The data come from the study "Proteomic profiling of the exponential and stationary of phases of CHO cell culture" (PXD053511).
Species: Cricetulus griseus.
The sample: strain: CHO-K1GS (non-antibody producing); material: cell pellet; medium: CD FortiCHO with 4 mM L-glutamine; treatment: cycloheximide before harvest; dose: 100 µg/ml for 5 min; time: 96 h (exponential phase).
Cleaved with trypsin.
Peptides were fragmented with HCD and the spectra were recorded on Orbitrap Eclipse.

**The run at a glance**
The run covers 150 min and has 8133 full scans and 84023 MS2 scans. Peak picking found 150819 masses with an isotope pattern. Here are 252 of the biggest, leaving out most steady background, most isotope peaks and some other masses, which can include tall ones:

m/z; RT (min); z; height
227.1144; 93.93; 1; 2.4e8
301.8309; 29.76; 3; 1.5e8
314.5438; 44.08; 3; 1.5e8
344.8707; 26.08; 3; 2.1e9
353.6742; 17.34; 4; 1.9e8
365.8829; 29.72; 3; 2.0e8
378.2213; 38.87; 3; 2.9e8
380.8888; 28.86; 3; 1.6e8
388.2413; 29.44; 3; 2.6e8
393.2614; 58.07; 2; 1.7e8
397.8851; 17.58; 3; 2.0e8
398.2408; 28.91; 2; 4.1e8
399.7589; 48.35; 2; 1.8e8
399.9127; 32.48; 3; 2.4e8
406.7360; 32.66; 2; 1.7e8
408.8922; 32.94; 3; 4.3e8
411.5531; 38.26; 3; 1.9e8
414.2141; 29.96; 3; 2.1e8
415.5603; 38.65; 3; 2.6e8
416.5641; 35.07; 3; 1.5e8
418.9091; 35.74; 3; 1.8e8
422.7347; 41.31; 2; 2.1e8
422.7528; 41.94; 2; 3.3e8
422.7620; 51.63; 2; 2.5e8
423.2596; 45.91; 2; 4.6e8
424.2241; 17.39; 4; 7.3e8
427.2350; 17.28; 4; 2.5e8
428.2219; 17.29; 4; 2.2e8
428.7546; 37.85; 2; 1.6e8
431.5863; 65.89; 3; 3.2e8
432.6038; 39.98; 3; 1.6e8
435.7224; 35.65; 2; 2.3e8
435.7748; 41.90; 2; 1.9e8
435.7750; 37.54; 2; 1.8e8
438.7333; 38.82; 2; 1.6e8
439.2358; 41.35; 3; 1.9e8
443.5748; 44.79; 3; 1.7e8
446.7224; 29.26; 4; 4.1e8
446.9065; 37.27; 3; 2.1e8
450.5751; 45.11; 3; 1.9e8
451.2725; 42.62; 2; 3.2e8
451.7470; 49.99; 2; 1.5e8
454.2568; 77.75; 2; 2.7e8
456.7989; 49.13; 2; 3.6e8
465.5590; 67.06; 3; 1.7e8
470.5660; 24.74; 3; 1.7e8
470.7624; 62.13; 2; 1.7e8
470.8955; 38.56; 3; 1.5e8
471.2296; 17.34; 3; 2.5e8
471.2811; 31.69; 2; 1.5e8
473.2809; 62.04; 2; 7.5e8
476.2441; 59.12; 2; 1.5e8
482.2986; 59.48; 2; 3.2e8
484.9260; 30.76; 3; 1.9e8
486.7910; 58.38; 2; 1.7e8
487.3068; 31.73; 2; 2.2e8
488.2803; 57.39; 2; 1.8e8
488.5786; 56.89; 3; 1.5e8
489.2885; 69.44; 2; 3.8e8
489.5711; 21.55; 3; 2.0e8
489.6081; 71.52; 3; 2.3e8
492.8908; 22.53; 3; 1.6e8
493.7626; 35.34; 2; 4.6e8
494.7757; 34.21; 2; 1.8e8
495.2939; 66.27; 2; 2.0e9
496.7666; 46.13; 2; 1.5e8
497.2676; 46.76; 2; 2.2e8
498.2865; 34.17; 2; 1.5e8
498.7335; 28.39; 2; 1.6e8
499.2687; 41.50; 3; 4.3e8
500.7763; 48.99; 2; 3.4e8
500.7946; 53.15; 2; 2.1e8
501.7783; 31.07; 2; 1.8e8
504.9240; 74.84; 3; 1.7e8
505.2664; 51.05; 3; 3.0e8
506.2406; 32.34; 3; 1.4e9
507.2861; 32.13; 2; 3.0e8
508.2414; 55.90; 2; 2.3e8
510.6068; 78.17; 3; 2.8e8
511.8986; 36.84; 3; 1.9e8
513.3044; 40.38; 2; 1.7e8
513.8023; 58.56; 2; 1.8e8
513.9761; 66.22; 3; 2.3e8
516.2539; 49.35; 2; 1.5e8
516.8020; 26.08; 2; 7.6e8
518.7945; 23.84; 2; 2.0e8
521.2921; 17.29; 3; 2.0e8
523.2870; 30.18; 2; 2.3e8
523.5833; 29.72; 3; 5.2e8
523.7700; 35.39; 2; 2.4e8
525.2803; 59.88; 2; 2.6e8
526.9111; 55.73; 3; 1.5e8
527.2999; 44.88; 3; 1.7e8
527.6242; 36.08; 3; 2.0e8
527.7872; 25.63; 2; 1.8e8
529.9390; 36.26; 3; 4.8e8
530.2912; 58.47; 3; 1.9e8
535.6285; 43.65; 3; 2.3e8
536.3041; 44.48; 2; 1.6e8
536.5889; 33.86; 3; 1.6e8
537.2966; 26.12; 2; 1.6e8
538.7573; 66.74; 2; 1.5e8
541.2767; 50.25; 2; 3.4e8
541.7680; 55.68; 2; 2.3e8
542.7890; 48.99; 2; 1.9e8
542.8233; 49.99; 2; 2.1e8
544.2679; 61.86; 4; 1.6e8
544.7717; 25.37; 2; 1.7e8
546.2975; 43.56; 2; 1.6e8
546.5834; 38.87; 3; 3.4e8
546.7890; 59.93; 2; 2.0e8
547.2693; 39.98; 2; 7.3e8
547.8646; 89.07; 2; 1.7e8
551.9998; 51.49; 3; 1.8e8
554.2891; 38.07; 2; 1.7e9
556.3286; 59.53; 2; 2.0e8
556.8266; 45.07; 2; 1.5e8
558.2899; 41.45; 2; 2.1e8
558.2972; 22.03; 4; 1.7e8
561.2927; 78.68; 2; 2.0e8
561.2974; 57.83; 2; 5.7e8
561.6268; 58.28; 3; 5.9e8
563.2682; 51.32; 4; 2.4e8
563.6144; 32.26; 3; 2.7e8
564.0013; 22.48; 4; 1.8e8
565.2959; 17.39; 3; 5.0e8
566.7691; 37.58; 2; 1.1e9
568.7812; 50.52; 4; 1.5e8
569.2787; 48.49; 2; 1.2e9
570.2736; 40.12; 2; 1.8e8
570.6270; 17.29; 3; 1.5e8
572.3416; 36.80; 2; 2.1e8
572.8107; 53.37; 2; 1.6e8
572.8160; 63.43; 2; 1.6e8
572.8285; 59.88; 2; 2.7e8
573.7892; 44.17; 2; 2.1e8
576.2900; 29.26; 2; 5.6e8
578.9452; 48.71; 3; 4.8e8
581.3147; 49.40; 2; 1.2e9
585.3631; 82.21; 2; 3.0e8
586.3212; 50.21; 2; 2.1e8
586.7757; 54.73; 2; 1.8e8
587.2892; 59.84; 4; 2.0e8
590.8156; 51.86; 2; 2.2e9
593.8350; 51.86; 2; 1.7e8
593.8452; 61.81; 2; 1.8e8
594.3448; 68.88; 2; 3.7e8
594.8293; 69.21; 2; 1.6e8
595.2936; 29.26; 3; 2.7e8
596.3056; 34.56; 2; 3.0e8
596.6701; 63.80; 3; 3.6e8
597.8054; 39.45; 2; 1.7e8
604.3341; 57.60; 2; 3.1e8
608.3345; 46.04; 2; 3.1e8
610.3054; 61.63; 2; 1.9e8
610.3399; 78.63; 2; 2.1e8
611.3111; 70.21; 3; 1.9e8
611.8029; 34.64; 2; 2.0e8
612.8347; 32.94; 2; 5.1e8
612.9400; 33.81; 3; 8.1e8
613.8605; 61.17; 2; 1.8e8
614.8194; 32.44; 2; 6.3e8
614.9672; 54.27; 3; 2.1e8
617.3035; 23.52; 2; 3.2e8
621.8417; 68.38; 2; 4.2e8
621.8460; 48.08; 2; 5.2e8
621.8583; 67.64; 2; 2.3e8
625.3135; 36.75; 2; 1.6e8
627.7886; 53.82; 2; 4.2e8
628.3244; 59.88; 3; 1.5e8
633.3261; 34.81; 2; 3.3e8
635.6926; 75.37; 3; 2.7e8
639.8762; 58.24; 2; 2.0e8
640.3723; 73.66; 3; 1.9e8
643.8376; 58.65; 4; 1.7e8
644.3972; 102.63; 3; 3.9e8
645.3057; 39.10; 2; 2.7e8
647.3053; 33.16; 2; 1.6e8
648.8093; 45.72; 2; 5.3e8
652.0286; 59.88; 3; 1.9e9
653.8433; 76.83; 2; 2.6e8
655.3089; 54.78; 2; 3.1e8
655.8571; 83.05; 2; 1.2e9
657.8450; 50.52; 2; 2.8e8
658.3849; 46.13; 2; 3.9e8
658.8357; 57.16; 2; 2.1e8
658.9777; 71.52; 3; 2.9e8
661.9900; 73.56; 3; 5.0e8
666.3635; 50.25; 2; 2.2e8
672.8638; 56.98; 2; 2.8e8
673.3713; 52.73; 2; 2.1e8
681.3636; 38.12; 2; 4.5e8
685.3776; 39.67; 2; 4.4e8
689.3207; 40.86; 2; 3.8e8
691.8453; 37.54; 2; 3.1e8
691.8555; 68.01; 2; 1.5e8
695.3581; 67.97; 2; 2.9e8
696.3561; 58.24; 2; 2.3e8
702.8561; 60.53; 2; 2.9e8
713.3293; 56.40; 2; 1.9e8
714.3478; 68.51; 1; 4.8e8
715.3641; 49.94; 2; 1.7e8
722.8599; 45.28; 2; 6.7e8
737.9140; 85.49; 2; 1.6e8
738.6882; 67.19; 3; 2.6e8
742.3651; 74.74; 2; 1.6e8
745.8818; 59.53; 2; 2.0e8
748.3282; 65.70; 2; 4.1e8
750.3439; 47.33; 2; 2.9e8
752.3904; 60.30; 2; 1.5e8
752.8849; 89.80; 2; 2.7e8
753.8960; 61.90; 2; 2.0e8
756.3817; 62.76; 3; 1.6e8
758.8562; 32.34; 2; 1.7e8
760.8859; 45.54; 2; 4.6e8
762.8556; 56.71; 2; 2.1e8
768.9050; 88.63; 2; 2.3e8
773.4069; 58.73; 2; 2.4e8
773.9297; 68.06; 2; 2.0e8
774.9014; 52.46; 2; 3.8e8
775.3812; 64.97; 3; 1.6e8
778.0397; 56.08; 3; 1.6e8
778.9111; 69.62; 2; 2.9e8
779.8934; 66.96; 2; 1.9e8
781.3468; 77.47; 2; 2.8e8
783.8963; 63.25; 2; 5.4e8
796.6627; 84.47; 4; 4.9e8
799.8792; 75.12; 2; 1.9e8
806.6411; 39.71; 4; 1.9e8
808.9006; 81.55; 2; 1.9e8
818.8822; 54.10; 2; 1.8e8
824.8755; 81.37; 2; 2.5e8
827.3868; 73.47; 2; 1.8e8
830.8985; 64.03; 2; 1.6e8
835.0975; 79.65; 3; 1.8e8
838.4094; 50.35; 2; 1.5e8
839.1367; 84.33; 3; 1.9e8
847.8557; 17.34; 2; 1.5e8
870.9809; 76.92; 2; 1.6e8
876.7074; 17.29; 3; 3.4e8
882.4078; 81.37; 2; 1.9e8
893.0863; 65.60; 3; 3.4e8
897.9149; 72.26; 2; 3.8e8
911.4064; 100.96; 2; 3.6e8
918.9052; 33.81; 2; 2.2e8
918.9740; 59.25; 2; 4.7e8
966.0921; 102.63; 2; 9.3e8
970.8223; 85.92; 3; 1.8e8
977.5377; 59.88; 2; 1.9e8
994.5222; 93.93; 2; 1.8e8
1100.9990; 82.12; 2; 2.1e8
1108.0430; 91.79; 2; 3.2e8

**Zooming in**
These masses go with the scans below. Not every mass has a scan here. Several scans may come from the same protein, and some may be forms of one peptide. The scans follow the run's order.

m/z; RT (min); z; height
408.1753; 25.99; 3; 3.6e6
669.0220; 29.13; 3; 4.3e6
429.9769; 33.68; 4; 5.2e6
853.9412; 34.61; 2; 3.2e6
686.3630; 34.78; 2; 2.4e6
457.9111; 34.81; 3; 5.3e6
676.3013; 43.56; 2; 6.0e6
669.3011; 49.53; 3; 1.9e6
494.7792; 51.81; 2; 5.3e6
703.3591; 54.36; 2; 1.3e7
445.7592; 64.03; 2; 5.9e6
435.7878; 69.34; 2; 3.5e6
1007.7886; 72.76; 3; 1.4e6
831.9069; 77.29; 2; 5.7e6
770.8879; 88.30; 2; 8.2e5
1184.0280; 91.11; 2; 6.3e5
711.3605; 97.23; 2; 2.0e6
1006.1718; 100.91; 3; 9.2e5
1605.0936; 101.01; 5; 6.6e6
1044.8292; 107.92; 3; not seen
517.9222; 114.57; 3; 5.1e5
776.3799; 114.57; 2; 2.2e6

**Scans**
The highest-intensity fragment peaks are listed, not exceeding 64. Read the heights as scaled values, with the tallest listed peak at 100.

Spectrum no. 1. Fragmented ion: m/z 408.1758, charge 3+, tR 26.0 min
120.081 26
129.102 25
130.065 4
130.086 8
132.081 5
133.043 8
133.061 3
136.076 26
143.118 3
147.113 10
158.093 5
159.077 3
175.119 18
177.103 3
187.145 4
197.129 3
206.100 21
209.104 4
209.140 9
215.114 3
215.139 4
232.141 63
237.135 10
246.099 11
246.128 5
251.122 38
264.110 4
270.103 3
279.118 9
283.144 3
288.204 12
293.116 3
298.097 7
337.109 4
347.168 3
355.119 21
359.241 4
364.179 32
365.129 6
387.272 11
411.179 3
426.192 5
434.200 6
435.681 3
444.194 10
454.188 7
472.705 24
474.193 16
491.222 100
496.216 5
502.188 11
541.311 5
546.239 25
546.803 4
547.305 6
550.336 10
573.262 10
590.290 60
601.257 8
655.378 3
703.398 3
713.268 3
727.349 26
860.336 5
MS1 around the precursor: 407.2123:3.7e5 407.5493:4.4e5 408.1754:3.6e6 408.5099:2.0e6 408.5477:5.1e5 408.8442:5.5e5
Assigned peaks:
* 120.081 = imm. F
* 133.043 = imm. C(cam)
* 158.093 = y1-NH3
* 175.119 = y1
* 209.140 = internal HV-CO
* 215.114 = y2-NH3
* 232.141 = y2
* 237.135 = internal HV
* 251.122 = a2
* 270.103 = internal C(+57.02)H-CO
* 279.118 = b2
* 298.097 = internal C(+57.02)H
* 347.168 = y3
* 355.119 = internal GC(+57.02)H
* 364.179 = y7^2
* 365.129 = internal FGC(+57.02)
* 434.200 = y4
* 435.681 = y8-NH3^2
* 444.194 = y8^2
* 454.188 = internal GC(+57.02)HV
* 472.705 = y9^2
* 474.193 = y5-NH3
* 491.222 = y5
* 502.188 = internal FGC(+57.02)H
* 546.239 = y10^2
* 573.262 = y6-NH3
* 590.290 = y6
* 727.349 = y7
Assignment: MFGC(+57.02)HVGSDGR (near certain, 99%)
From: MHC class I antigen Hm1-C5 (Q8MHC1)

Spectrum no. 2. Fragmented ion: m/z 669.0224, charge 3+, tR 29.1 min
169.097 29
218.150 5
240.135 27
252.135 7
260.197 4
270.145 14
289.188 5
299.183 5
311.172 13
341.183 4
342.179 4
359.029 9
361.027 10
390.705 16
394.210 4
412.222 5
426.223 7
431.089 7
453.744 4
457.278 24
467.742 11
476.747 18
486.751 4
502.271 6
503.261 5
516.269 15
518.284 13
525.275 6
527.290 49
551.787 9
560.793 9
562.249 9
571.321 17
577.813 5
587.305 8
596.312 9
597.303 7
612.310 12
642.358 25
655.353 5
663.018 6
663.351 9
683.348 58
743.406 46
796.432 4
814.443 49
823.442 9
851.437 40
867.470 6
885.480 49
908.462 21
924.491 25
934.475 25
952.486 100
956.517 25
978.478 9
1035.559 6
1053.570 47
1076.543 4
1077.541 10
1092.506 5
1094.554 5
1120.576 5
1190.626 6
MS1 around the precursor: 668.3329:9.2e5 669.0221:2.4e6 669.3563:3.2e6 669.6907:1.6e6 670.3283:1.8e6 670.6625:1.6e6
Assigned peaks:
* 169.097 = internal AP
* 218.150 = y2
* 240.135 = internal APA
* 252.135 = internal PAT-H2O
* 270.145 = internal PAT
* 289.188 = y3
* 299.183 = b3
* 311.172 = internal PAAA
* 341.183 = internal APAT
* 342.179 = b7^2
* 390.705 = b8^2
* 412.222 = internal PAAAT
* 426.223 = b9^2
* 457.278 = y5
* 467.742 = b10-H2O^2
* 476.747 = b10^2
* 516.269 = b11-H2O^2
* 518.284 = y12-H2O^2
* 525.275 = b11^2
* 527.290 = y12^2
* 551.787 = b12-H2O^2
* 560.793 = b12^2
* 571.321 = y6
* 577.813 = y13^2
* 587.305 = b13-H2O^2
* 596.312 = b13^2
* 612.310 = b6
* 642.358 = y7
* 655.353 = a7
* 663.018 = precursor-H2O^3
* 663.351 = precursor-NH3^3
* 683.348 = b7
* 743.406 = y8
* 796.432 = y9-H2O
* 814.443 = y9
* 823.442 = a9
* 851.437 = b9
* 867.470 = y10-H2O
* 885.480 = y10
* 924.491 = a10
* 934.475 = b10-H2O
* 952.486 = b10
* 956.517 = y11
* 1035.559 = y12-H2O
* 1053.570 = y12
* 1120.576 = b12
Assignment: AARPSEAPATPAAATANPAAAK (near certain, 99%)
From: Nucleolar MIF4G domain-containing protein 1 (A0A8C2MMT3)

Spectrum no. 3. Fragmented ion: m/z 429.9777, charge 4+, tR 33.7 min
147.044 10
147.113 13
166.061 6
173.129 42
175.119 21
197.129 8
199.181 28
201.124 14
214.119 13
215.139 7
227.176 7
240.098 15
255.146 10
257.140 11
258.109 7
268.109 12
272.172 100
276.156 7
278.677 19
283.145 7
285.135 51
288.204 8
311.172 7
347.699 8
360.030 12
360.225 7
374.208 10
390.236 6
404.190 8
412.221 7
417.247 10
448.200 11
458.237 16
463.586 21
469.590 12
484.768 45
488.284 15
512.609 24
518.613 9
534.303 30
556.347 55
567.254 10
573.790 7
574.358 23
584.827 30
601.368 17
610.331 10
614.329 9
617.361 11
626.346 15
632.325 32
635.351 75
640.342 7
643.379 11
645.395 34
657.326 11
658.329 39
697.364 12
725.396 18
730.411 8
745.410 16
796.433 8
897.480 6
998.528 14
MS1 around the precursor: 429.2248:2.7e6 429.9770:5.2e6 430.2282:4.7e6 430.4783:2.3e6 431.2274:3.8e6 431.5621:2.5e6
Assigned peaks:
* 175.119 = y1
* 255.146 = y2-NH3
* 272.172 = y2
* 283.145 = a2
* 448.200 = b3
* 458.237 = y4
* 469.590 = y13^3
* 484.768 = y9^2
* 518.613 = y14^3
* 534.303 = y10^2
* 573.790 = b10^2
* 584.827 = y11^2
* 610.331 = y6-H2O
* 626.346 = y12-H2O^2
* 635.351 = y12^2
* 725.396 = y7
Assignment: YFHTTVSRPGLGEPR (near certain, 99%)
From: MHC class I antigen Hm1-C5 (Q8MHC1)

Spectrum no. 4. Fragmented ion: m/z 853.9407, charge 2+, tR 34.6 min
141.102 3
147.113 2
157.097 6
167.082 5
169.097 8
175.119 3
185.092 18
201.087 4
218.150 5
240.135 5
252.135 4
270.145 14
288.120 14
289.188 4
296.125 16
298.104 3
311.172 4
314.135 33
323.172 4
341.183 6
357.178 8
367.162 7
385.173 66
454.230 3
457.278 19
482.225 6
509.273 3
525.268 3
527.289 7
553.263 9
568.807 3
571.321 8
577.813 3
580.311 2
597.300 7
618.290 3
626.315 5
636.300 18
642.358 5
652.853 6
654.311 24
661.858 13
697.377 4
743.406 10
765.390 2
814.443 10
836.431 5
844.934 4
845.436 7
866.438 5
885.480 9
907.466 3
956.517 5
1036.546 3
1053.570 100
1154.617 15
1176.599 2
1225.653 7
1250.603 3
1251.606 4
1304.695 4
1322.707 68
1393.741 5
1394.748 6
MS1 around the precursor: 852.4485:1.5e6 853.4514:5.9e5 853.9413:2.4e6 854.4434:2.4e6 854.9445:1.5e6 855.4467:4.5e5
Relative to scan 2, the neutral mass is about 298.18 Da lighter. Recurring here: that scan's y7, y8, y9, y10, y11, y12, y12^2 and y13^2. Shifted by that mass: scan 2's b6 to 314.135 (b3 here), b7 to 385.173 (b4 here), b9 to 553.263 (b6 here), b10 to 654.311 (b7 here).
Assigned peaks:
* 141.102 = internal AP-CO
* 147.113 = y1
* 157.097 = a2
* 167.082 = b2-H2O
* 169.097 = internal AP
* 185.092 = b2
* 201.087 = internal EA
* 218.150 = y2
* 240.135 = internal APA
* 252.135 = internal PAT-H2O
* 270.145 = internal PAT
* 288.120 = internal SEA
* 289.188 = y3
* 296.125 = b3-H2O
* 311.172 = internal PAAA
* 314.135 = b3
* 341.183 = internal APAT
* 357.178 = a4
* 367.162 = b4-H2O
* 385.173 = b4
* 454.230 = a5
* 457.278 = y5
* 482.225 = b5
* 509.273 = internal PATPAA
* 525.268 = a6
* 527.289 = y12^2
* 553.263 = b6
* 568.807 = y13-H2O^2
* 571.321 = y6
* 577.813 = y13^2
* 626.315 = a7
* 636.300 = b7-H2O
* 642.358 = y7
* 652.853 = y15-H2O^2
* 654.311 = b7
* 661.858 = y15^2
* 697.377 = y16^2
* 743.406 = y8
* 814.443 = y9
* 844.934 = precursor-H2O^2
* 845.436 = precursor-H2O^2 13C
* 885.480 = y10
* 956.517 = y11
* 1036.546 = y12-NH3
* 1053.570 = y12
* 1154.617 = y13
* 1225.653 = y14
* 1250.603 = b14
* 1251.606 = b14 13C
* 1304.695 = y15-H2O
* 1322.707 = y15
* 1393.741 = y16
* 1394.748 = y16 13C
Assignment: PSEAPATPAAATANPAAAK (near certain, 99%)
From: Nucleolar MIF4G domain-containing protein 1 (A0A8C2MMT3)

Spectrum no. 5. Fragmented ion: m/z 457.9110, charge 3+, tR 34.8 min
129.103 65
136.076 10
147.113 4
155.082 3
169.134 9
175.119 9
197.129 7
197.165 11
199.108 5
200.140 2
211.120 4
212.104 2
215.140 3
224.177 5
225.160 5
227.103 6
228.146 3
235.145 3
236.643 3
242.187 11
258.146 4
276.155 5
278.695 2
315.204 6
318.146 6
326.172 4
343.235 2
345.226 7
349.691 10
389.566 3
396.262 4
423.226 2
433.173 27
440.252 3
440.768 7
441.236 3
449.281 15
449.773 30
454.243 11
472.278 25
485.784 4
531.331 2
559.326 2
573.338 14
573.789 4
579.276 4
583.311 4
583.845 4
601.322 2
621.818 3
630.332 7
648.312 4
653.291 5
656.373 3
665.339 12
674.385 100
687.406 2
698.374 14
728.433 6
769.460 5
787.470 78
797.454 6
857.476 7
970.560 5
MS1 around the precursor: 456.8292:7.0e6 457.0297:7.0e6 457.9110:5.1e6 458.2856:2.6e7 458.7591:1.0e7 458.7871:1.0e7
Assigned peaks:
* 129.103 = y1-H2O
* 136.076 = imm. Y
* 147.113 = y1
* 224.177 = b2-H2O
* 225.160 = b2-NH3
* 236.643 = y4^2
* 242.187 = b2
* 258.146 = y2-H2O
* 276.155 = y2
* 349.691 = y6^2
* 396.262 = b4
* 472.278 = y4
* 531.331 = a5
* 559.326 = b5
* 583.311 = y5-H2O
* 601.322 = y5
* 698.374 = y6
Assignment: KIPGYDPEPVEK (near certain, 99%)
From: Nucleolar MIF4G domain-containing protein 1 (A0A8C2MMT3)
Probably mixed in: ARPEPNPVIEGDLKPAK, 4+, precursor 458.51. Ions: b2 228.146, y3 315.204, b4 454.243, b6 665.339, y7 728.433, y8 857.476, y9 970.560

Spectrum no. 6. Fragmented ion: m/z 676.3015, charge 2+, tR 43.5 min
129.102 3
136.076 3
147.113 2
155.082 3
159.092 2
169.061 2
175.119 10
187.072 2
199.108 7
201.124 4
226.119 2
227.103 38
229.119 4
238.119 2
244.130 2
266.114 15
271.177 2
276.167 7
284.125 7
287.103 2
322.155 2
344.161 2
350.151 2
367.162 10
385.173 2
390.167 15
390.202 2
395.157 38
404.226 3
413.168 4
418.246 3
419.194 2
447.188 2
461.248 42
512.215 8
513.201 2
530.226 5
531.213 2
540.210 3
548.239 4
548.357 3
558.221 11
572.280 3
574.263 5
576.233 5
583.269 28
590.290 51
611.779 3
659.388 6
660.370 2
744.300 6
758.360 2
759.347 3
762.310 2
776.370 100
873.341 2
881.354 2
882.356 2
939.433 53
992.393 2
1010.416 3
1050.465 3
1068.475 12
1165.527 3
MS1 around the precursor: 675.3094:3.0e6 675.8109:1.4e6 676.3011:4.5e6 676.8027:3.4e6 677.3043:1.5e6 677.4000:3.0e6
Assigned peaks:
* 136.076 = imm. Y
* 155.082 = internal GP
* 159.092 = imm. W
* 169.061 = b2-H2O
* 175.119 = y1
* 187.072 = b2
* 199.108 = internal PE-CO
* 227.103 = internal PE
* 266.114 = b3-H2O
* 276.167 = y2
* 284.125 = b3
* 322.155 = internal YW-CO
* 350.151 = internal YW
* 385.173 = a4
* 390.167 = internal PEY
* 395.157 = b4-H2O
* 404.226 = y3
* 413.168 = b4
* 447.188 = internal GPEY
* 461.248 = y4
* 548.239 = a5
* 558.221 = b5-H2O
* 572.280 = y5-H2O
* 574.263 = y9-H2O^2
* 576.233 = b5
* 583.269 = y9^2
* 590.290 = y5
* 611.779 = y10^2
* 744.300 = b6-H2O
* 758.360 = y6-H2O
* 759.347 = y6-NH3
* 762.310 = b6
* 776.370 = y6
* 873.341 = b7-H2O
* 939.433 = y7
* 1050.465 = y8-H2O
* 1068.475 = y8
* 1165.527 = y9
Assignment: EGPEYWEGQTR (near certain, 99%)
From: MHC class I antigen Hm1-C5 (Q8MHC1)

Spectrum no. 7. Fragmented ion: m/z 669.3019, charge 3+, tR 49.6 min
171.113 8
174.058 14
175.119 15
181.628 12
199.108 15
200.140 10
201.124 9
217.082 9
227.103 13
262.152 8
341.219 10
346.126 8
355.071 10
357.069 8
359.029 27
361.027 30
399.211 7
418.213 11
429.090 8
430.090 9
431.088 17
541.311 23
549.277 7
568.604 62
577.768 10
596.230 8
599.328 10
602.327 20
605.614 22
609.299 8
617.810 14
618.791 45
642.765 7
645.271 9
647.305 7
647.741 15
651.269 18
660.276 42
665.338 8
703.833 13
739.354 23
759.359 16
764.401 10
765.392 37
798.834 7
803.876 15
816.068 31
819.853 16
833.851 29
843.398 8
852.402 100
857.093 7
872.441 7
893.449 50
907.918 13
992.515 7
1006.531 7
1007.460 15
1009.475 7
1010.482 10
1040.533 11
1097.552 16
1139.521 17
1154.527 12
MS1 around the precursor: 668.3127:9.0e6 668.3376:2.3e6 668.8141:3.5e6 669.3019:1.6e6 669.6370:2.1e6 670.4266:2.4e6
Assigned peaks:
* 174.058 = b1
* 175.119 = y1
* 262.152 = y2
* 399.211 = y3
* 549.277 = y10^2
* 568.604 = y16^3
* 599.328 = y5
* 609.299 = y11-NH3^2
* 617.810 = y11^2
* 703.833 = y13^2
* 739.354 = y14^2
* 759.359 = y6
* 803.876 = y15^2
* 843.398 = y16-H2O^2
* 852.402 = y16^2
* 872.441 = y7
* 907.918 = y17-H2O^2
* 1040.533 = y9
* 1097.552 = y10
Assignment: (+42.01)-MEPEAGDHGPALC(+57.02)SLHSR (near certain, 99%)
From: Mannosyltransferase (Pigb, A0A9J7FTZ9)

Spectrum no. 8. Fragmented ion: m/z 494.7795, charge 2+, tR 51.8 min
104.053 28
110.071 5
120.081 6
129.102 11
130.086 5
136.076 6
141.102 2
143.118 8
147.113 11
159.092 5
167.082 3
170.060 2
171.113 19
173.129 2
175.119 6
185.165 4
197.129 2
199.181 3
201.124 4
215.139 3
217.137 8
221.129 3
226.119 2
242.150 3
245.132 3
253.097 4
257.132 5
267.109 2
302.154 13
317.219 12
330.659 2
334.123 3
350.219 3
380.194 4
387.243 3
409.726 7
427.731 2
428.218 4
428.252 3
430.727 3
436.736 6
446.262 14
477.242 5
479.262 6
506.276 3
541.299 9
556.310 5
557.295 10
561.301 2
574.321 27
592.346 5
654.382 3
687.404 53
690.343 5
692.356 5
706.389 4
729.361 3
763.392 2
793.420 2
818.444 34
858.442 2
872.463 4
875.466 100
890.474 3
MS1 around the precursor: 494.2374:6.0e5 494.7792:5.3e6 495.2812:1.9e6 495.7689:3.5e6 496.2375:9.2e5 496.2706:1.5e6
Assigned peaks:
* 104.053 = imm. M
* 129.102 = y1-H2O
* 130.086 = y1-NH3
* 143.118 = a2
* 147.113 = y1
* 171.113 = b2
* 217.137 = internal ML-CO
* 242.150 = internal LQ
* 245.132 = internal ML
* 302.154 = b3
* 317.219 = y3
* 409.726 = y7^2
* 428.218 = internal LQEG
* 428.252 = y4-H2O
* 446.262 = y4
* 556.310 = y5-H2O
* 557.295 = y5-NH3
* 574.321 = y5
* 687.404 = y6
* 729.361 = b7
* 818.444 = y7
* 858.442 = y8-NH3
* 875.466 = y8
Assignment: LGMLQEGLK (near certain, 99%)
From: Nucleolar MIF4G domain-containing protein 1 (A0A8C2MMT3)

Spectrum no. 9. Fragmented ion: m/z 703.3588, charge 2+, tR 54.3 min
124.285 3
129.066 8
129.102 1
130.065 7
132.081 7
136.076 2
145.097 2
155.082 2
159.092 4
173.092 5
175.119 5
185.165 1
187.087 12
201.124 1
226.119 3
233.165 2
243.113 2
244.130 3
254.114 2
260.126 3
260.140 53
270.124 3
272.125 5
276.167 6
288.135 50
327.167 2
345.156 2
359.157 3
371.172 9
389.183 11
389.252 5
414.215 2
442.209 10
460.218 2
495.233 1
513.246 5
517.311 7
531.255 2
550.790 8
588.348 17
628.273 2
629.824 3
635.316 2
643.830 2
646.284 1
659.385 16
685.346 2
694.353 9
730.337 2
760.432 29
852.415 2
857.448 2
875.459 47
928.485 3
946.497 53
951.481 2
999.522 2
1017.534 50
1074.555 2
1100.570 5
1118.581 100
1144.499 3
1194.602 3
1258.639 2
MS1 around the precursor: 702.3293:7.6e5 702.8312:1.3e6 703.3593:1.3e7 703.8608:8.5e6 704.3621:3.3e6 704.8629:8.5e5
Assigned peaks:
* 145.097 = internal TA-CO
* 155.082 = internal TA-H2O
* 159.092 = imm. W
* 173.092 = internal TA
* 175.119 = y1
* 226.119 = internal TAA-H2O
* 244.130 = internal TAA
* 260.140 = a2
* 270.124 = b2-H2O
* 276.167 = y2
* 288.135 = b2
* 359.157 = internal TAAD
* 371.172 = b3-H2O
* 389.183 = b3
* 389.252 = y3
* 442.209 = b4-H2O
* 460.218 = b4
* 513.246 = b5-H2O
* 517.311 = y4
* 531.255 = b5
* 550.790 = y11-H2O^2
* 588.348 = y5
* 628.273 = b6-H2O
* 643.830 = y12-H2O^2
* 646.284 = b6
* 659.385 = y6
* 694.353 = precursor-H2O^2
* 760.432 = y7
* 857.448 = y8-H2O
* 875.459 = y8
* 928.485 = y9-H2O
* 946.497 = y9
* 999.522 = y10-H2O
* 1017.534 = y10
* 1100.570 = y11-H2O
* 1118.581 = y11
Assignment: TWTAADTAAQITR (near certain, 99%)
From: MHC class I antigen Hm1-C5 (Q8MHC1)

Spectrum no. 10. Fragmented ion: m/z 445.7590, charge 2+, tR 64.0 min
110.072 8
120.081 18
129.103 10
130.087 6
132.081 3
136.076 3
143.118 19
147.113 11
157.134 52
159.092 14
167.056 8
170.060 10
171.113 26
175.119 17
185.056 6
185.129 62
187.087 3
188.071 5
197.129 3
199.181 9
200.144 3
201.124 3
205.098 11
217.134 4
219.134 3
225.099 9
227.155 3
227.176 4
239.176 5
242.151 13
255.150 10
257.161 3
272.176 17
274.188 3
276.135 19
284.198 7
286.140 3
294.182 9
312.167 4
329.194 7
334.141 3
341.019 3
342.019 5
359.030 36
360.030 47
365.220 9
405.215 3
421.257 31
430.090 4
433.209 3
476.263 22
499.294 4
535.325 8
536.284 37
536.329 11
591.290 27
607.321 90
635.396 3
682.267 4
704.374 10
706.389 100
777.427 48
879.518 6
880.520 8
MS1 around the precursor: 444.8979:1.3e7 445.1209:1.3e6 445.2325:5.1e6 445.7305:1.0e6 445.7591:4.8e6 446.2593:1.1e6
Assigned peaks:
* 120.081 = imm. F
* 143.118 = internal AV-CO
* 157.134 = a2
* 171.113 = internal AV
* 175.119 = y1
* 185.129 = b2
* 242.151 = internal AVA
* 257.161 = y2-NH3
* 274.188 = y2
* 284.198 = b3
* 286.140 = internal VAD
* 334.141 = internal ADF
* 421.257 = y3
* 433.209 = internal VADF
* 536.284 = y4
* 607.321 = y5
* 706.389 = y6
* 777.427 = y7
Assignment: LAVADFVR (near certain, 99%)
From: Nucleolar MIF4G domain-containing protein 1 (A0A8C2MMT3)
Probably mixed in: WIDFPGR, 2+, precursor 445.73. Ions: y3 329.194, y4 476.263, y5 591.290, y6 704.374

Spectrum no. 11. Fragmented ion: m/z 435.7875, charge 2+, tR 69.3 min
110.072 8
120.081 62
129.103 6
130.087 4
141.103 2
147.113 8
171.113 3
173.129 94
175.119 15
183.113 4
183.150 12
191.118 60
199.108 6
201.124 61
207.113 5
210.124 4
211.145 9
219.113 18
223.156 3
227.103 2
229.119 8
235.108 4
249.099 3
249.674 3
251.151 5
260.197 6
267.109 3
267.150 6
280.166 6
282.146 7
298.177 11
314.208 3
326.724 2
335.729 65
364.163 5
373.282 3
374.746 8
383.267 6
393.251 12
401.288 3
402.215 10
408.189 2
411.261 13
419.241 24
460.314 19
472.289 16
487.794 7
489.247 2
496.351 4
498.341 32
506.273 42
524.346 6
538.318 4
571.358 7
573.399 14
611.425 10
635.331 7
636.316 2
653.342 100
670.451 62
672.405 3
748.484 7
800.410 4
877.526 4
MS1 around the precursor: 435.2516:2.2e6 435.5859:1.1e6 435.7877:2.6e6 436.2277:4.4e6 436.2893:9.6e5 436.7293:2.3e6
Assigned peaks:
* 129.103 = y1-H2O
* 130.087 = y1-NH3
* 147.113 = y1
* 173.129 = a2
* 183.113 = b2-H2O
* 183.150 = internal LP-CO
* 201.124 = b2
* 211.145 = internal LP
* 260.197 = y2
* 280.166 = b3-H2O
* 298.177 = b3
* 314.208 = internal LSI
* 326.724 = y6-H2O^2
* 335.729 = y6^2
* 373.282 = y3
* 383.267 = y7-H2O^2
* 393.251 = b4-H2O
* 411.261 = b4
* 460.314 = y4
* 524.346 = internal PLSIL
* 573.399 = y5
* 670.451 = y6
Assignment: SLPLSILK (near certain, 99%)
From: Nucleolar MIF4G domain-containing protein 1 (A0A8C2MMT3)
Probably mixed in: AFFSPFR, 2+, precursor 436.23. Ions: y1 175.119, b2 219.113, y3 419.241, y4 506.273, y5 653.342, y6 800.410

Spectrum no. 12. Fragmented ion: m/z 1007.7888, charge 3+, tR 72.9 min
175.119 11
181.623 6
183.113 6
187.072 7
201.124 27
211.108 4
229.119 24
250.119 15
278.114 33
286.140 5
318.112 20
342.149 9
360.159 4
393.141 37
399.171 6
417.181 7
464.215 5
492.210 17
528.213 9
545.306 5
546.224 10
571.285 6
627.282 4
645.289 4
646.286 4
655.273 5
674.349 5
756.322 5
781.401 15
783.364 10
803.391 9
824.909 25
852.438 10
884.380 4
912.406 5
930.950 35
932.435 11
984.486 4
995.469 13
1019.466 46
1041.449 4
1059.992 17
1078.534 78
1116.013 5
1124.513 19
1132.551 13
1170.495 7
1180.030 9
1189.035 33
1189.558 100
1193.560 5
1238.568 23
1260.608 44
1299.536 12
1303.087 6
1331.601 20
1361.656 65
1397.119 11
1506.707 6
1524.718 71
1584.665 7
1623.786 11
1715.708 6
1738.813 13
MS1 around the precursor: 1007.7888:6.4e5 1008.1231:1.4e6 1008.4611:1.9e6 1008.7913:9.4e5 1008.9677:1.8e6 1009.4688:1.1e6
Assigned peaks:
* 175.119 = y1
* 187.072 = internal GE
* 201.124 = a2
* 211.108 = b2-H2O
* 229.119 = b2
* 286.140 = internal GEV
* 318.112 = internal MGE
* 342.149 = b3-H2O
* 360.159 = b3
* 399.171 = b4-H2O
* 417.181 = b4
* 528.213 = b5-H2O
* 546.224 = b5
* 627.282 = b6-H2O
* 645.289 = b6
* 756.322 = b7-H2O
* 781.401 = y7
* 824.909 = y15^2
* 852.438 = y8
* 930.950 = y17^2
* 995.469 = y18^2
* 1059.992 = y19^2
* 1078.534 = y10
* 1124.513 = y20^2
* 1180.030 = y21-H2O^2
* 1189.035 = y21^2
* 1193.560 = y11
* 1238.568 = y22^2
* 1303.087 = y23^2
* 1331.601 = y24^2
* 1397.119 = y25^2
Assignment: EVMGEVEEEEPDGRLEDPEAPAFYGAR (near certain, 99%)
From: Protein CCSMST1 (C7H16orf91, A0A8C2LTM9)
Probably mixed in: NYDVYTAGLSEEEQLER, 2+, precursor 1008.46. Ions: b2 278.114, b3 393.141, b4 492.210, y4 545.306, b5 655.273, y5 674.349, y6 803.391, b8 884.380, y7 932.435, y8 1019.466, y9 1132.551, y11 1260.608, y12 1361.656, y13 1524.718, y14 1623.786, y15 1738.813

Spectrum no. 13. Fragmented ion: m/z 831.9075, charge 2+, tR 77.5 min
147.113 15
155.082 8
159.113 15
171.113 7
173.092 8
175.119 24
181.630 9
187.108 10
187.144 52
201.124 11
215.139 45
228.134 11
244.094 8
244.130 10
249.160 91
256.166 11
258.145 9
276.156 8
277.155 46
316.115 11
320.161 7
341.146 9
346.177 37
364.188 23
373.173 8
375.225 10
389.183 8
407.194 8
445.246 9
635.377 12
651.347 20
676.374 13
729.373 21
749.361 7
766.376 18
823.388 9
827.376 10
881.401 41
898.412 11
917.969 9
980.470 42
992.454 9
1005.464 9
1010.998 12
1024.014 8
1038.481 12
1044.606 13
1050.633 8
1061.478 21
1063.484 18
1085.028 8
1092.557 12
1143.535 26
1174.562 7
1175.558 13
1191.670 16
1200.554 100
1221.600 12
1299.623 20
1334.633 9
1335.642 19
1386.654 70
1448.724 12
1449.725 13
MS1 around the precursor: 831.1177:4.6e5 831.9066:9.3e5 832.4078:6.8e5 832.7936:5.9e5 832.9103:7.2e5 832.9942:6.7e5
Assigned peaks:
* 159.113 = internal SV-CO
* 175.119 = y1
* 187.108 = internal SV
* 201.124 = internal IS
* 244.130 = internal SVG
* 249.160 = a2
* 277.155 = b2
* 320.161 = internal VGY
* 346.177 = b3-H2O
* 364.188 = b3
* 407.194 = internal SVGY
* 445.246 = b4-H2O
* 651.347 = y5
* 766.376 = y6
* 823.388 = precursor-NH3^2
* 881.401 = y7
* 980.470 = y8
* 1143.535 = y9
* 1200.554 = y10
* 1299.623 = y11
* 1386.654 = y12
Assignment: YISVGYVDDTEFVR (near certain, 99%)
From: MHC class I antigen Hm1-C5 (Q8MHC1)

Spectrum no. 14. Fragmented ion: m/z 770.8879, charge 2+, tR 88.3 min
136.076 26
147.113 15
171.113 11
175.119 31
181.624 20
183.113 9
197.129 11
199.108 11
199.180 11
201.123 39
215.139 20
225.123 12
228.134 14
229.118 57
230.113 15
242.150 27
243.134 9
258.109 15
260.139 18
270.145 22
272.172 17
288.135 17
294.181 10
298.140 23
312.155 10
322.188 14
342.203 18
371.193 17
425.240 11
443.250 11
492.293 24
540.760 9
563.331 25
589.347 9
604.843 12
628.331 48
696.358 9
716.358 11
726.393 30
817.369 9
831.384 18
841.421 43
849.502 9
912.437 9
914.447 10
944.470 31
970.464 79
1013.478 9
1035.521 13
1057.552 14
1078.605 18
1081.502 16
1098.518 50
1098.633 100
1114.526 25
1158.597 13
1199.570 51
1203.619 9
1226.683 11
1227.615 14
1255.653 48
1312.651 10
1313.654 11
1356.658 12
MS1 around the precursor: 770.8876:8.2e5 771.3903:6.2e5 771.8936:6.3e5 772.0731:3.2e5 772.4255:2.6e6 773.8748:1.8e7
Assigned peaks:
* 136.076 = imm. Y
* 171.113 = internal GL
* 175.119 = y1
* 197.129 = internal LT-H2O
* 201.123 = a2
* 215.139 = internal LT
* 229.118 = b2
* 230.113 = internal TQ
* 242.150 = internal AGL
* 258.109 = internal QE
* 322.188 = y2
* 342.203 = b3
* 425.240 = b4-H2O
* 443.250 = b4
* 492.293 = y4
* 540.760 = y9-H2O^2
* 563.331 = y5
* 726.393 = y6
* 841.421 = y7
* 970.464 = y8
* 1081.502 = y9-NH3
* 1098.518 = y9
* 1199.570 = y10
* 1312.651 = y11
* 1313.654 = y11 13C
Assignment: IDLTQEDYAGLFR (near certain, 99%)
From: folate gamma-glutamyl hydrolase (Ggh, A0A061ILT6)

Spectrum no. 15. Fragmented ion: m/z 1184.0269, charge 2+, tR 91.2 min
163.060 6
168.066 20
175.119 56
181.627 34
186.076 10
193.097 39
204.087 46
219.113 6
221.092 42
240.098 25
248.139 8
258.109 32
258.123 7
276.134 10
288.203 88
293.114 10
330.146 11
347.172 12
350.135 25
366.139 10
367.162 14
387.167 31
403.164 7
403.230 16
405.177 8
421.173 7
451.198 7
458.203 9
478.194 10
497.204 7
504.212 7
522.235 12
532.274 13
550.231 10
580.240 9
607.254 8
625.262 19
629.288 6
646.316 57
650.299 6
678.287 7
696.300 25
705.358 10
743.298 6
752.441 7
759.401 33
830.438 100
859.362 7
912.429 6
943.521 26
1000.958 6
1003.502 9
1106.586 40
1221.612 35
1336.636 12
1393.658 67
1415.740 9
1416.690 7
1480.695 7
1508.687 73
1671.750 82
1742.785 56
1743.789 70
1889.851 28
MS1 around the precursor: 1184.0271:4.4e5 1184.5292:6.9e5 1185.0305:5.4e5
Assigned peaks:
* 175.119 = y1
* 193.097 = a2
* 219.113 = internal FA
* 221.092 = b2
* 240.098 = internal EQ-H2O
* 248.139 = internal QF-CO
* 258.109 = internal EQ
* 276.134 = internal QF
* 288.203 = y2
* 293.114 = internal YE
* 347.172 = internal QFA
* 350.135 = b3
* 387.167 = internal EQF-H2O
* 403.164 = internal YEQ-H2O
* 403.230 = y3
* 405.177 = internal EQF
* 421.173 = internal YEQ
* 478.194 = b4
* 497.204 = internal FAYD
* 532.274 = y4
* 607.254 = b5-H2O
* 625.262 = b5
* 629.288 = y5-NH3
* 646.316 = y5
* 678.287 = b6-H2O
* 696.300 = b6
* 759.401 = y6
* 830.438 = y7
* 859.362 = b7
* 943.521 = y8
* 1106.586 = y9
* 1221.612 = y10
* 1336.636 = y11
* 1393.658 = y12
* 1508.687 = y13
* 1671.750 = y14
* 1742.785 = y15
* 1743.789 = y15 13C
* 1889.851 = y16
Assignment: GYEQFAYDGDDYIALNEDLR (near certain, 99%)
From: MHC class I antigen Hm1-C5 (Q8MHC1)

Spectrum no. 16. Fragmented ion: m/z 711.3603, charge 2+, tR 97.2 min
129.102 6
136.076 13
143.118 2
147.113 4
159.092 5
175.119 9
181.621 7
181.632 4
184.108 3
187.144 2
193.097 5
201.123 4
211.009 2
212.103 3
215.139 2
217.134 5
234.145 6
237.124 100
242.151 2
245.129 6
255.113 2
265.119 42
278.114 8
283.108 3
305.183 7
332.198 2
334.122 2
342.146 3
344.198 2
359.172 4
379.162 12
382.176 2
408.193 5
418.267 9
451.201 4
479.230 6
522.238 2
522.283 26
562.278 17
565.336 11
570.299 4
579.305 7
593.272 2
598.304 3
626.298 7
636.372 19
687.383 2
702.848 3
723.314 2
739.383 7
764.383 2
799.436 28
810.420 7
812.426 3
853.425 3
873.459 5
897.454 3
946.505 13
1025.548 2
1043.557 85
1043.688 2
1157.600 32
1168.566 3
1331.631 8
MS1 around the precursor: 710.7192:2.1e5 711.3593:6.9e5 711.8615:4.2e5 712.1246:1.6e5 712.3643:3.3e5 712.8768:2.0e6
Assigned peaks:
* 129.102 = y1-H2O
* 136.076 = imm. Y
* 147.113 = y1
* 184.108 = internal NP-CO
* 212.103 = internal NP
* 217.134 = internal PF-CO
* 234.145 = y2
* 237.124 = a2
* 245.129 = internal PF
* 265.119 = b2
* 278.114 = internal YN
* 305.183 = y3
* 332.198 = internal AFL
* 359.172 = internal NPF
* 379.162 = b3
* 382.176 = internal FYA
* 408.193 = internal PFY
* 418.267 = y4
* 479.230 = internal PFYA
* 522.238 = internal YNPF
* 522.283 = y9^2
* 565.336 = y5
* 570.299 = y10-H2O^2
* 579.305 = y10^2
* 626.298 = internal PFYAF
* 636.372 = y6
* 702.848 = precursor-NH3^2
* 739.383 = internal PFYAFL
* 799.436 = y7
* 946.505 = y8
* 1025.548 = y9-H2O
* 1043.557 = y9
* 1157.600 = y10
Assignment: TYNPFYAFLASK (near certain, 99%)
From: Nucleolar MIF4G domain-containing protein 1 (A0A8C2MMT3)

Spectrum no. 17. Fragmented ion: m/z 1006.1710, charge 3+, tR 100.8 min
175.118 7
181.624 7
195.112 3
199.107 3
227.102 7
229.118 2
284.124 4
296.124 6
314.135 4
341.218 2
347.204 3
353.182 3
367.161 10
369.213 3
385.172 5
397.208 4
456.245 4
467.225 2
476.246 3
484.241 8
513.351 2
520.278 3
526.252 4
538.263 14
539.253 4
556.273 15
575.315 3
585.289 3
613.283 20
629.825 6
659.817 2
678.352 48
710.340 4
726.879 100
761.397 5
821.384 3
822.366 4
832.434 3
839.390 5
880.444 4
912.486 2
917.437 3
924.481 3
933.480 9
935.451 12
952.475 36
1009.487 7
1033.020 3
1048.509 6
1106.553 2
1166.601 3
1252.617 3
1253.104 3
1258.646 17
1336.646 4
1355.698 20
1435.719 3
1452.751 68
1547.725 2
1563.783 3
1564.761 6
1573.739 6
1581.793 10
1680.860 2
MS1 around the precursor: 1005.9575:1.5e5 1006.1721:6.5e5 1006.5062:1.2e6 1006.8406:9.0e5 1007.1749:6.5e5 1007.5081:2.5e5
Assigned peaks:
* 175.118 = y1
* 195.112 = internal PP
* 199.107 = internal PE-CO
* 227.102 = internal PE
* 229.118 = internal VE
* 284.124 = internal APD
* 296.124 = internal PES-H2O
* 314.135 = internal PES
* 347.204 = y3
* 353.182 = b3-H2O
* 385.172 = internal PESA
* 397.208 = internal PDAI
* 467.225 = b4-H2O
* 476.246 = y4
* 484.241 = internal PESAV
* 520.278 = internal PPPLD
* 538.263 = b5-H2O
* 556.273 = b5
* 575.315 = y5
* 613.283 = internal PESAVE
* 629.825 = y11^2
* 678.352 = y12^2
* 726.879 = y13^2
* 761.397 = y6
* 821.384 = b8-H2O
* 822.366 = b8-NH3
* 832.434 = y7
* 839.390 = b8
* 924.481 = a9
* 933.480 = y8
* 935.451 = b9-NH3
* 952.475 = b9
* 1033.020 = y19^2
* 1048.509 = y9
* 1258.646 = y11
* 1336.646 = b13
* 1355.698 = y12
* 1435.719 = b14
* 1452.751 = y13
* 1547.725 = b15-NH3
* 1563.783 = y14-H2O
* 1564.761 = b15
* 1581.793 = y14
* 1680.860 = y15
Assignment: ELQNAPDAIPESAVEPPPLDTAWVEATR (near certain, 99%)
From: COP9 signalosome complex subunit 1 (Gps1, A0A9J7JXS8)

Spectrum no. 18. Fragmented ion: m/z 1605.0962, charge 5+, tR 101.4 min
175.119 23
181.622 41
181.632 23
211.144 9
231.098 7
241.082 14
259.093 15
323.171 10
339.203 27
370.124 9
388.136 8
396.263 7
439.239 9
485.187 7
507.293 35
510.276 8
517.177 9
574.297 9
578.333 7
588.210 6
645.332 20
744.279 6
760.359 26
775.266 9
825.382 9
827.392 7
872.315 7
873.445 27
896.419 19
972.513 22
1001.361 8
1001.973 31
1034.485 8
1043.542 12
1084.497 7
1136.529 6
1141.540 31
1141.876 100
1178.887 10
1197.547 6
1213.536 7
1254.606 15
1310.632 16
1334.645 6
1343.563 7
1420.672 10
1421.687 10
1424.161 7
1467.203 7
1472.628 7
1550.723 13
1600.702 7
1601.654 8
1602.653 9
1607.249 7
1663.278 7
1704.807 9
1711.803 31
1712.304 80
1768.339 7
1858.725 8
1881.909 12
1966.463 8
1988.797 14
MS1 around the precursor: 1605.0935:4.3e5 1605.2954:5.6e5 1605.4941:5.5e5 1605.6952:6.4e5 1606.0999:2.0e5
Assigned peaks: nothing assigned
Assignment: unassigned

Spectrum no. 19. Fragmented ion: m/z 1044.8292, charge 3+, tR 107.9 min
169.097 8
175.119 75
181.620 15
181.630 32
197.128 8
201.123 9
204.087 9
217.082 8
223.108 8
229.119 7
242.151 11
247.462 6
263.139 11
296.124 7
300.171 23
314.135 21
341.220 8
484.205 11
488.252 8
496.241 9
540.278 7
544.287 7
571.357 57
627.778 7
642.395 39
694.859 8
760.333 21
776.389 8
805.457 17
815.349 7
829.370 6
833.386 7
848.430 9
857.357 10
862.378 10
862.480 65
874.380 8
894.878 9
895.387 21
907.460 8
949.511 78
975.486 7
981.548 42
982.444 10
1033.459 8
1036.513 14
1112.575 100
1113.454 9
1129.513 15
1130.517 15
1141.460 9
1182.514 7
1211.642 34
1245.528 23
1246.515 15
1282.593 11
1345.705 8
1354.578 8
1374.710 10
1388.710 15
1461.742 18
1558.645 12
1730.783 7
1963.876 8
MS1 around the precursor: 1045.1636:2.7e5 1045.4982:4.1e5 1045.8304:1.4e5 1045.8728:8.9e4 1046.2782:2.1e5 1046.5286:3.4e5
Assigned peaks:
* 169.097 = internal AP
* 175.119 = y1
* 201.123 = internal IS
* 217.082 = internal TD
* 229.119 = internal DI
* 263.139 = internal YV
* 296.124 = internal PTD-H2O
* 300.171 = b2
* 314.135 = internal PTD
* 571.357 = y5
* 642.395 = y6
* 760.333 = b6
* 805.457 = y7
* 857.357 = b7-NH3
* 862.480 = y8
* 874.380 = b7
* 949.511 = y9
* 1112.575 = y10
* 1211.642 = y11
* 1245.528 = b10
* 1374.710 = y12
* 1461.742 = y13
* 1558.645 = b13
Assignment: LWMDDVNEQNPTDISYVYSGYAPLSVR (near certain, 99%)
From: Vacuolar protein sorting-associated protein 33A (Vps33a, A0A8C2MQU4)

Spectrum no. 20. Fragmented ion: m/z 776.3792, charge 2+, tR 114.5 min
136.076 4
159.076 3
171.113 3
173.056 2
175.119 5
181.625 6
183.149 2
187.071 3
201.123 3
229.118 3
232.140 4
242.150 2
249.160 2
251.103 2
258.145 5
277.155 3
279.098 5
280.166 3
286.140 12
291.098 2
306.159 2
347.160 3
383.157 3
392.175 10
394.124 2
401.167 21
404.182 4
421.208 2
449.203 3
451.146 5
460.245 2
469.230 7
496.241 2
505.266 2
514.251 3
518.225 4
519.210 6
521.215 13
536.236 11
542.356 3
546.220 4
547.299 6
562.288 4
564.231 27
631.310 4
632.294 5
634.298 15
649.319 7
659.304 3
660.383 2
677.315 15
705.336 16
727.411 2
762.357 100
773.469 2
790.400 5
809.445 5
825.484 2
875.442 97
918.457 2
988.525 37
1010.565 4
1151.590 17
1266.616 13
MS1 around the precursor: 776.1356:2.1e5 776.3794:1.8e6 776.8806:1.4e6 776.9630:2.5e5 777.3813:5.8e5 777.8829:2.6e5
Assigned peaks:
* 136.076 = imm. Y
* 171.113 = internal GL
* 173.056 = b2
* 175.119 = y1
* 201.123 = internal LD-CO
* 229.118 = internal LD
* 232.140 = y2
* 242.150 = internal LGA
* 249.160 = internal YI-CO
* 251.103 = internal DY-CO
* 258.145 = a3
* 277.155 = internal YI
* 279.098 = internal DY
* 286.140 = b3
* 383.157 = b4-H2O
* 392.175 = y3
* 401.167 = b4
* 449.203 = internal GLDY
* 505.266 = internal LDYI
* 521.215 = y4
* 536.236 = a5
* 546.220 = b5-H2O
* 564.231 = b5
* 634.298 = y5
* 649.319 = a6
* 659.304 = b6-H2O
* 677.315 = b6
* 705.336 = y6
* 762.357 = y7
* 790.400 = b7
* 875.442 = y8
* 918.457 = b9
* 988.525 = y9
* 1151.590 = y10
* 1266.616 = y11
Assignment: DGLDYILGALEC(+57.02)GR (near certain, 99%)
From: Nucleolar MIF4G domain-containing protein 1 (A0A8C2MMT3)

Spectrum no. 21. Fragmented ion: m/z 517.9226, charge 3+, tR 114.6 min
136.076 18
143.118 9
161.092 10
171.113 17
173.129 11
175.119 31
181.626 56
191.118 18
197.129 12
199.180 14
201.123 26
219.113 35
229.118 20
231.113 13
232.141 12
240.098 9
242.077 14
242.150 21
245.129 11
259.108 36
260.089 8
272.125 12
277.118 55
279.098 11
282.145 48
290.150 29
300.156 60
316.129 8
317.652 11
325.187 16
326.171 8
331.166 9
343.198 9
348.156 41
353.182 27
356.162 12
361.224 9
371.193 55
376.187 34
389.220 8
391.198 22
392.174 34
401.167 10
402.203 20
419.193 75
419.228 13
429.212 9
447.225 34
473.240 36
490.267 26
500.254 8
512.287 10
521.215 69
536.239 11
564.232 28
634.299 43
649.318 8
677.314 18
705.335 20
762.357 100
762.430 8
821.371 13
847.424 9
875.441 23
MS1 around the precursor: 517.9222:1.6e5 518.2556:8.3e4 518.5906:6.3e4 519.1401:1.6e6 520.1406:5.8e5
The same neutral mass as scan 20, in a different charge state and at about the same time. Shared peaks include scan 20's y1, y2, y3, y4, y5, y6, y7 and y8.
Assigned peaks:
* 136.076 = imm. Y
* 175.119 = y1
* 232.141 = y2
* 242.150 = internal LGA
* 317.652 = y5^2
* 371.193 = internal GALE
* 392.174 = y3
* 401.167 = b4
* 521.215 = y4
* 536.239 = a5
* 564.232 = b5
* 634.299 = y5
* 649.318 = a6
* 677.314 = b6
* 705.335 = y6
* 762.357 = y7
* 847.424 = b8
* 875.441 = y8
Assignment: DGLDYILGALEC(+57.02)GR (near certain, 99%)
From: Nucleolar MIF4G domain-containing protein 1 (A0A8C2MMT3)

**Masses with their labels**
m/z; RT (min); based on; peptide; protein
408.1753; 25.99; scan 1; MFGC(+57.02)HVGSDGR; MHC class I antigen Hm1-C5 (Q8MHC1)
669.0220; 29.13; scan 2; AARPSEAPATPAAATANPAAAK; Nucleolar MIF4G domain-containing protein 1 (A0A8C2MMT3)
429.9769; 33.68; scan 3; YFHTTVSRPGLGEPR; MHC class I antigen Hm1-C5 (Q8MHC1)
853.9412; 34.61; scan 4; PSEAPATPAAATANPAAAK; Nucleolar MIF4G domain-containing protein 1 (A0A8C2MMT3)
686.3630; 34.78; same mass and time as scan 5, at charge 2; KIPGYDPEPVEK; Nucleolar MIF4G domain-containing protein 1 (A0A8C2MMT3)
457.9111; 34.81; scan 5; KIPGYDPEPVEK; Nucleolar MIF4G domain-containing protein 1 (A0A8C2MMT3)
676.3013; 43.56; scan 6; EGPEYWEGQTR; MHC class I antigen Hm1-C5 (Q8MHC1)
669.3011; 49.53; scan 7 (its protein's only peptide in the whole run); (+42.01)-MEPEAGDHGPALC(+57.02)SLHSR; Pigb (rests on one peptide)
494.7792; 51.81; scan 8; LGMLQEGLK; Nucleolar MIF4G domain-containing protein 1 (A0A8C2MMT3)
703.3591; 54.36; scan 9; TWTAADTAAQITR; MHC class I antigen Hm1-C5 (Q8MHC1)
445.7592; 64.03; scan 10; LAVADFVR; Nucleolar MIF4G domain-containing protein 1 (A0A8C2MMT3)
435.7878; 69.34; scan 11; SLPLSILK; Nucleolar MIF4G domain-containing protein 1 (A0A8C2MMT3)
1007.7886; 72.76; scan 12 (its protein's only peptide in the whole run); EVMGEVEEEEPDGRLEDPEAPAFYGAR; C7H16orf91 (rests on one peptide)
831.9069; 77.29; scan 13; YISVGYVDDTEFVR; MHC class I antigen Hm1-C5 (Q8MHC1)
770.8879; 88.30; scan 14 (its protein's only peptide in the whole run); IDLTQEDYAGLFR; Ggh (rests on one peptide)
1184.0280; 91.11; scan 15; GYEQFAYDGDDYIALNEDLR; MHC class I antigen Hm1-C5 (Q8MHC1)
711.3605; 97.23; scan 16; TYNPFYAFLASK; Nucleolar MIF4G domain-containing protein 1 (A0A8C2MMT3)
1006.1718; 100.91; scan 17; ELQNAPDAIPESAVEPPPLDTAWVEATR; Gps1
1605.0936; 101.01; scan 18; unknown; -
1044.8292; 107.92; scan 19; LWMDDVNEQNPTDISYVYSGYAPLSVR; Vps33a
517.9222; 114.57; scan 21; DGLDYILGALEC(+57.02)GR; Nucleolar MIF4G domain-containing protein 1 (A0A8C2MMT3)
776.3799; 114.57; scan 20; DGLDYILGALEC(+57.02)GR; Nucleolar MIF4G domain-containing protein 1 (A0A8C2MMT3)

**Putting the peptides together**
- Scans 1, 3, 6, 9, 13 and 15: 6 peptides of MHC class I antigen Hm1-C5 (Q8MHC1). These scans cover residues 31-59, 79-89, 122-132 and 136-168 of its 364 residues.
- Scans 2, 4, 5, 8, 10, 11, 16, 20 and 21: 8 peptides of Nucleolar MIF4G domain-containing protein 1 (A0A8C2MMT3). These scans cover residues 38-45, 106-127, 208-221, 557-568, 697-708, 754-761 and 805-813 of its 855 residues.